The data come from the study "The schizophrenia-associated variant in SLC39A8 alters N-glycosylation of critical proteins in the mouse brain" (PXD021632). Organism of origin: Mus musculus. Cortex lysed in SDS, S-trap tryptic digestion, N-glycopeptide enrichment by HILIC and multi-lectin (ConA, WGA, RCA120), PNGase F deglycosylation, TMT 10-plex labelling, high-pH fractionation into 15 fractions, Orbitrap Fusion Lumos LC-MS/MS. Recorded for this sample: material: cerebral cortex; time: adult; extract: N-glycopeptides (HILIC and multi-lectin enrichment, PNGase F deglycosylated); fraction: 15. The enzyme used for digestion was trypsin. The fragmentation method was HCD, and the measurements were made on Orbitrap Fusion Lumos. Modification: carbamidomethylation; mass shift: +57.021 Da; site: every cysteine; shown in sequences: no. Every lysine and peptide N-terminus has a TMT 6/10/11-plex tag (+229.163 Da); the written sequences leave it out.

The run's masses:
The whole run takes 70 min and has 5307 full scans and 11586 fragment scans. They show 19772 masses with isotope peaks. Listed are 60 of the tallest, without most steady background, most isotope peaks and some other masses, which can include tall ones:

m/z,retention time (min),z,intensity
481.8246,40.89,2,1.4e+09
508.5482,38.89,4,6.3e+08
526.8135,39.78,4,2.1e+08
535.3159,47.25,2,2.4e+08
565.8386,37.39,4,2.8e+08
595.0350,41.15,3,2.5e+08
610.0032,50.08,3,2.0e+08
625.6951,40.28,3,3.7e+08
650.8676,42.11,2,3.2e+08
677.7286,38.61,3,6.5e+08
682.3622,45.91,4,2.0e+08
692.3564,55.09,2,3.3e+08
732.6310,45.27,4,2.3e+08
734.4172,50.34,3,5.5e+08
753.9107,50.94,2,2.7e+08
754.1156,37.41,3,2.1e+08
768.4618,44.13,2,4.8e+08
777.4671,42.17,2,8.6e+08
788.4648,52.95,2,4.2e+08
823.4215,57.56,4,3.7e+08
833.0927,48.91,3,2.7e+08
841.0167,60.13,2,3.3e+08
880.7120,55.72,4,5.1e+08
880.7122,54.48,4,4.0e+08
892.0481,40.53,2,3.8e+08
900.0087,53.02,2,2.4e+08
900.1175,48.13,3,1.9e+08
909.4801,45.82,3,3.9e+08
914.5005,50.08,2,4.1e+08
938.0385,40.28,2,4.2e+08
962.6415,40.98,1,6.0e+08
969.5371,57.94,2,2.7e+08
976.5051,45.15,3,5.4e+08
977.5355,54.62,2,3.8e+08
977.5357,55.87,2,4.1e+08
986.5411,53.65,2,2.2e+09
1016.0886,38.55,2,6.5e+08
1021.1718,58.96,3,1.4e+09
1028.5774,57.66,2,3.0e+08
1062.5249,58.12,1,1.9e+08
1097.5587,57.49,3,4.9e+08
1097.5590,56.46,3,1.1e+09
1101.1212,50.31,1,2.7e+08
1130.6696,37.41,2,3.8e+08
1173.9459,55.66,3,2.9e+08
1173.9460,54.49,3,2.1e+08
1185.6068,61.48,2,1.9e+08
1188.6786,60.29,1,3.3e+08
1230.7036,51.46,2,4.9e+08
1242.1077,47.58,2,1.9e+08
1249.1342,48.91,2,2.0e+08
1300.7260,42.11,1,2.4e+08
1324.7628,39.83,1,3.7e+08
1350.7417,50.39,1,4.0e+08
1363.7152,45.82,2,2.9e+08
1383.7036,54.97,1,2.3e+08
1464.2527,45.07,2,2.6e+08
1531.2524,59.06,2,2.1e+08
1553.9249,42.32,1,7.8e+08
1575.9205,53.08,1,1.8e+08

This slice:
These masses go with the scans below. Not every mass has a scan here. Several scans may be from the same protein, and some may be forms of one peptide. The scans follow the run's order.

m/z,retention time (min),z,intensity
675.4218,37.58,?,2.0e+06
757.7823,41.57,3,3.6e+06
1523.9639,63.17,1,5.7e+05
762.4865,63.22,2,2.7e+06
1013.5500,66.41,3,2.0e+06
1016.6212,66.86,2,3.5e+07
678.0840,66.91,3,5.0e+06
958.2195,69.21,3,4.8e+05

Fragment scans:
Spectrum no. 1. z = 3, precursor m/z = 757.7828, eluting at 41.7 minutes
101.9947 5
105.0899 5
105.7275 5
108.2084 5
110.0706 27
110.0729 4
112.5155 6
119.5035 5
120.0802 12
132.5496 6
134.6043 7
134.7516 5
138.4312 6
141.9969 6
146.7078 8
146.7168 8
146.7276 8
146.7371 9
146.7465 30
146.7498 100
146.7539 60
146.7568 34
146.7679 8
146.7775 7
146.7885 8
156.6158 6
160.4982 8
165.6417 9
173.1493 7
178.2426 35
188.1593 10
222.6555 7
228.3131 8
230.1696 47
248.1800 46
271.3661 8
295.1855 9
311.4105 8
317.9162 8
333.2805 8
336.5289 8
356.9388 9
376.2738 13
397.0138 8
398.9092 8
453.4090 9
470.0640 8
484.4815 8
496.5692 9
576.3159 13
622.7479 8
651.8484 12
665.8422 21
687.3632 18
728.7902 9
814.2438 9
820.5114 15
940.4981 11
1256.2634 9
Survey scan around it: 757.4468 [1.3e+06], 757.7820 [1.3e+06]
Proposed sequence: no peptide assigned

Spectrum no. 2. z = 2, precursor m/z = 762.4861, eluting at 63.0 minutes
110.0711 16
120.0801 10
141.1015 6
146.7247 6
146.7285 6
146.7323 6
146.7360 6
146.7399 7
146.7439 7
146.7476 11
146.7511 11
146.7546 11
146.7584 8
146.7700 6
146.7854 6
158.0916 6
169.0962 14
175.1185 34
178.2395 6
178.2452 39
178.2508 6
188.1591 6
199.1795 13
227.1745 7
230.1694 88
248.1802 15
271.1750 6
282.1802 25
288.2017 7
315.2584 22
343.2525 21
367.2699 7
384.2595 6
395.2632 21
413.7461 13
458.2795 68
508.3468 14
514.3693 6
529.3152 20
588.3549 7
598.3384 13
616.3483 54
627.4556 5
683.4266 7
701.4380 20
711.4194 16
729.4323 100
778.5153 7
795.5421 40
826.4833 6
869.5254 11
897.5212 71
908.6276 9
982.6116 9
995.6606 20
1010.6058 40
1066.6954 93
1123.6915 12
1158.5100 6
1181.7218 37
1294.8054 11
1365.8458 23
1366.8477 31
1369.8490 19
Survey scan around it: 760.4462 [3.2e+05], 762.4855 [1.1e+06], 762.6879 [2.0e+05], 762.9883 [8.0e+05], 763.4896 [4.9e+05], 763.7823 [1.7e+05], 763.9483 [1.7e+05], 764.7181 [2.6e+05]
Proposed sequence: LN[Deamidated]ASLPALLLIR
Estimated probability: 99%
Protein: V-type proton ATPase subunit S1 (Atp6ap1, Q9R1Q9)
Assigned peaks:
110.0711 16 ?
120.0801 10 ?
141.1015 6 internal PA-CO
146.7247 6 ?
146.7285 6 ?
146.7323 6 ?
146.7360 6 ?
146.7399 7 ?
146.7439 7 ?
146.7476 11 ?
146.7511 11 ?
146.7546 11 ?
146.7584 8 ?
146.7700 6 ?
146.7854 6 ?
158.0916 6 y1-NH3
169.0962 14 internal PA
175.1185 34 y1
178.2395 6 ?
178.2452 39 ?
178.2508 6 ?
188.1591 6 ?
199.1795 13 internal LL-CO
227.1745 7 internal LL
230.1694 88 intact tag
248.1802 15 ?
271.1750 6 y2-NH3
282.1802 25 internal LPA
288.2017 7 y2
315.2584 22 a1
343.2525 21 b1
367.2699 7 ?
384.2595 6 y3-NH3
395.2632 21 internal LPAL
413.7461 13 ?
458.2795 68 b2
508.3468 14 internal PALLL
514.3693 6 y4
529.3152 20 b3
588.3549 7 a4
598.3384 13 b4-H2O
616.3483 54 b4
627.4556 5 y5
683.4266 7 ?
701.4380 20 a5
711.4194 16 b5-H2O
729.4323 100 b5
778.5153 7 y7-NH3
795.5421 40 y7
826.4833 6 b6
869.5254 11 a7
897.5212 71 b7
908.6276 9 y8
982.6116 9 a8
995.6606 20 y9
1010.6058 40 b8
1066.6954 93 y10
1123.6915 12 b9
1158.5100 6 ?
1181.7218 37 y11
1294.8054 11 ?
1365.8458 23 ?
1366.8477 31 ?
1369.8490 19 ?

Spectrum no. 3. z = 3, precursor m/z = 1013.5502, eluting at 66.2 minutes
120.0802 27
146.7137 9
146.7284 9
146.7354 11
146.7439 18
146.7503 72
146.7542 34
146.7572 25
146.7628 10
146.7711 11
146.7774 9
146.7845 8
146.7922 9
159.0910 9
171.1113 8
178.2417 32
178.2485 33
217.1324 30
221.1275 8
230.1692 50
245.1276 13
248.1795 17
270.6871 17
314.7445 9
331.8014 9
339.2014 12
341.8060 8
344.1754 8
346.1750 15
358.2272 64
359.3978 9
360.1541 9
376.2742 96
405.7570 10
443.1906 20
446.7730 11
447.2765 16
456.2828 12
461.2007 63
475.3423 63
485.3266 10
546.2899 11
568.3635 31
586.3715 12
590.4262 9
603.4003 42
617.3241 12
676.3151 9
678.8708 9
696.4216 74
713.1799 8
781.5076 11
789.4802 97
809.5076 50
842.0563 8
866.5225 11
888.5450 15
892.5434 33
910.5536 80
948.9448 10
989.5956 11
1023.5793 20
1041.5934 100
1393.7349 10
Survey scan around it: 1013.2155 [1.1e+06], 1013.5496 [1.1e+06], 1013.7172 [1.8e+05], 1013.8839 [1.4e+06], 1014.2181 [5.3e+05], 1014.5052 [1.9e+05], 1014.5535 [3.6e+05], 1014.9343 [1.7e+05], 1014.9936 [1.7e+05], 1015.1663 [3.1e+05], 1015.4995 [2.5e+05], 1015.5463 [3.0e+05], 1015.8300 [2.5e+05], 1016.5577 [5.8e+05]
Proposed sequence: QPIQITMPFTDIGTFETVWQVK with an M+1 precursor
Estimated probability: 99%
Protein: CB1 cannabinoid receptor-interacting protein 1 (Cnrip1, Q5M8N0)
Assigned peaks:
120.0802 27 F immonium
146.7137 9 ?
146.7284 9 ?
146.7354 11 ?
146.7439 18 ?
146.7503 72 ?
146.7542 34 ?
146.7572 25 ?
146.7628 10 ?
146.7711 11 ?
146.7774 9 ?
146.7845 8 ?
146.7922 9 ?
159.0910 9 W immonium
171.1113 8 internal IG
178.2417 32 ?
178.2485 33 ?
217.1324 30 internal PF-CO
221.1275 8 ?
230.1692 50 intact tag
245.1276 13 internal PF
248.1795 17 ?
270.6871 17 ?
314.7445 9 ?
331.8014 9 ?
339.2014 12 internal PIQ
341.8060 8 ?
344.1754 8 ?
346.1750 15 internal ITM
358.2272 64 b1
359.3978 9 ?
360.1541 9 ?
376.2742 96 y1
405.7570 10 ?
443.1906 20 ?
446.7730 11 ?
447.2765 16 ?
456.2828 12 internal IQIT
461.2007 63 internal PFTD
475.3423 63 y2
485.3266 10 ?
546.2899 11 ?
568.3635 31 b3
586.3715 12 y3-NH3
590.4262 9 ?
603.4003 42 y3
617.3241 12 ?
676.3151 9 ?
678.8708 9 ?
696.4216 74 b4
713.1799 8 ?
781.5076 11 a5
789.4802 97 y4
809.5076 50 b5
842.0563 8 ?
866.5225 11 ?
888.5450 15 y5
892.5434 33 b6-H2O
910.5536 80 b6
948.9448 10 ?
989.5956 11 y6
1023.5793 20 b7-H2O
1041.5934 100 b7
1393.7349 10 ?

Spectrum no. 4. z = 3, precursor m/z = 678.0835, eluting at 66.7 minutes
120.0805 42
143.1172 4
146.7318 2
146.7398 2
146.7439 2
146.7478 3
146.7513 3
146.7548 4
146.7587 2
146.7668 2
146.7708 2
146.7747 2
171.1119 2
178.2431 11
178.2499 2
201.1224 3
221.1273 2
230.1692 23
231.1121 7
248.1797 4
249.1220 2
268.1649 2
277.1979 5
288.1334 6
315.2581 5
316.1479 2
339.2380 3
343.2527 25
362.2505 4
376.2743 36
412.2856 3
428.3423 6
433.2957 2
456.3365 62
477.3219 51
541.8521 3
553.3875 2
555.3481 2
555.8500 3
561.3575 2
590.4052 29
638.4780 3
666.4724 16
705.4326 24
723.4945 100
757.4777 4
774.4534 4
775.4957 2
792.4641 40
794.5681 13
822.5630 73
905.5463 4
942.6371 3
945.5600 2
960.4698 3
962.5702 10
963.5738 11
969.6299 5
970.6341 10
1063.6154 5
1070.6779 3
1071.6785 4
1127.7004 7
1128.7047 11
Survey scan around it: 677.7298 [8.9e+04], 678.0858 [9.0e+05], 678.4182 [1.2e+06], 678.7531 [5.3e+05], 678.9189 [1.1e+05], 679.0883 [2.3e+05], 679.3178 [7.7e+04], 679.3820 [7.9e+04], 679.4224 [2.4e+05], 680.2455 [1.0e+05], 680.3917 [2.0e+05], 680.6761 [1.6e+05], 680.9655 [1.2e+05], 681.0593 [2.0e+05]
Proposed sequence: LIPLGVFTGLSN[Deamidated]LTK
Estimated probability: 99%
Protein: Leucine-rich repeat and immunoglobulin-like domain-containing nogo receptor-interacting protein 1 (Lingo1, Q9D1T0)
Assigned peaks:
120.0805 42 F immonium
143.1172 4 internal LG-CO
146.7318 2 ?
146.7398 2 ?
146.7439 2 ?
146.7478 3 ?
146.7513 3 ?
146.7548 4 ?
146.7587 2 ?
146.7668 2 ?
146.7708 2 ?
146.7747 2 ?
171.1119 2 internal LG
178.2431 11 ?
178.2499 2 ?
201.1224 3 internal LS
221.1273 2 internal FT-CO
230.1692 23 intact tag
231.1121 7 internal FT-H2O
248.1797 4 ?
249.1220 2 internal FT
268.1649 2 internal PLG
277.1979 5 ?
288.1334 6 ?
315.2581 5 a1
316.1479 2 internal LSN[Deamidated]
339.2380 3 ?
343.2527 25 b1
362.2505 4 ?
376.2743 36 y1
412.2856 3 ?
428.3423 6 a2
433.2957 2 ?
456.3365 62 b2
477.3219 51 y2
541.8521 3 ?
553.3875 2 b3
555.3481 2 ?
555.8500 3 ?
561.3575 2 ?
590.4052 29 y3
638.4780 3 a4
666.4724 16 b4
705.4326 24 y4
723.4945 100 b5
757.4777 4 ?
774.4534 4 y5-H2O
775.4957 2 ?
792.4641 40 y5
794.5681 13 a6
822.5630 73 b6
905.5463 4 y6
942.6371 3 ?
945.5600 2 ?
960.4698 3 ?
962.5702 10 y7
963.5738 11 y7 M+1
969.6299 5 b7
970.6341 10 ?
1063.6154 5 y8
1070.6779 3 b8
1071.6785 4 ?
1127.7004 7 b9
1128.7047 11 ?

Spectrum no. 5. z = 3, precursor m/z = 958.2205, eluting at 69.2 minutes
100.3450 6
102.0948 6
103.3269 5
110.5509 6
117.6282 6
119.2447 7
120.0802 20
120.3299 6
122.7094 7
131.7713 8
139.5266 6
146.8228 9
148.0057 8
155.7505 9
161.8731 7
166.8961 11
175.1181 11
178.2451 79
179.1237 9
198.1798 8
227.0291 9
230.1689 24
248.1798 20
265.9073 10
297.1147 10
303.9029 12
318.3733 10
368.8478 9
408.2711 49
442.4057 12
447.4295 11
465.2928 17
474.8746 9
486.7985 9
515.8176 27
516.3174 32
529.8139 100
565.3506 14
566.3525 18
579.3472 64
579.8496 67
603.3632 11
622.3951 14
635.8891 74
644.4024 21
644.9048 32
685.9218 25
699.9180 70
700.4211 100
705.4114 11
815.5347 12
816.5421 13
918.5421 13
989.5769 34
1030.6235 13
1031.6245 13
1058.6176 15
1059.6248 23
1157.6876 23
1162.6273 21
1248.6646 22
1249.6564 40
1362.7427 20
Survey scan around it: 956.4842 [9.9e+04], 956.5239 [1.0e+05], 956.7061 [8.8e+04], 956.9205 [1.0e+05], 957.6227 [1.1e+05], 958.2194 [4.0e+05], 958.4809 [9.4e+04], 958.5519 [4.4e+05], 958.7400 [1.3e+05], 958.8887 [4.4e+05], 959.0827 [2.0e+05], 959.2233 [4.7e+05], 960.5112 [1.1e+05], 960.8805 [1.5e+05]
Proposed sequence: KLDNEVLQLLSGN[Deamidated]ATLTLIAMR
Estimated probability: 85%
Protein: Vascular cell adhesion protein 1 (Vcam1, P29533)
Assigned peaks:
100.3450 6 ?
102.0948 6 ?
103.3269 5 ?
110.5509 6 ?
117.6282 6 ?
119.2447 7 ?
120.0802 20 ?
120.3299 6 ?
122.7094 7 ?
131.7713 8 ?
139.5266 6 ?
146.8228 9 ?
148.0057 8 ?
155.7505 9 ?
161.8731 7 ?
166.8961 11 ?
175.1181 11 y1
178.2451 79 ?
179.1237 9 ?
198.1798 8 ?
227.0291 9 ?
230.1689 24 intact tag
248.1798 20 ?
265.9073 10 ?
297.1147 10 ?
303.9029 12 ?
318.3733 10 ?
368.8478 9 ?
408.2711 49 b3++
442.4057 12 ?
447.4295 11 ?
465.2928 17 b4++
474.8746 9 ?
486.7985 9 ?
515.8176 27 ?
516.3174 32 ?
529.8139 100 b5++
565.3506 14 ?
566.3525 18 ?
579.3472 64 b6++
579.8496 67 b6++ M+1
603.3632 11 y5
622.3951 14 ?
635.8891 74 b7++
644.4024 21 ?
644.9048 32 ?
685.9218 25 ?
699.9180 70 b8++
700.4211 100 b8++ M+1
705.4114 11 ?
815.5347 12 b3
816.5421 13 ?
918.5421 13 y8
989.5769 34 y9
1030.6235 13 a5
1031.6245 13 a5 M+1
1058.6176 15 b5
1059.6248 23 ?
1157.6876 23 b6
1162.6273 21 ?
1248.6646 22 y12
1249.6564 40 ?
1362.7427 20 ?

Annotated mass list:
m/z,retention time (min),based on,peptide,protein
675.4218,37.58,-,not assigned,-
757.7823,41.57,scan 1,not assigned,-
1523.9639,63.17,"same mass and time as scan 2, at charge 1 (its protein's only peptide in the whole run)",LN[Deamidated]ASLPALLLIR,Atp6ap1 (rests on one peptide)
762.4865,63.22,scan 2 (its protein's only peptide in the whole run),LN[Deamidated]ASLPALLLIR,Atp6ap1 (rests on one peptide)
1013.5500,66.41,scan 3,QPIQITMPFTDIGTFETVWQVK with an M+1 precursor,Cnrip1
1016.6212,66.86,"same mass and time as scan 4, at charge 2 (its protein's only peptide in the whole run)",LIPLGVFTGLSN[Deamidated]LTK,Lingo1 (rests on one peptide)
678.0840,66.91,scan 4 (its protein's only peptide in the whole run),LIPLGVFTGLSN[Deamidated]LTK,Lingo1 (rests on one peptide)
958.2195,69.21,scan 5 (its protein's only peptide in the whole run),KLDNEVLQLLSGN[Deamidated]ATLTLIAMR,Vcam1 (rests on one peptide)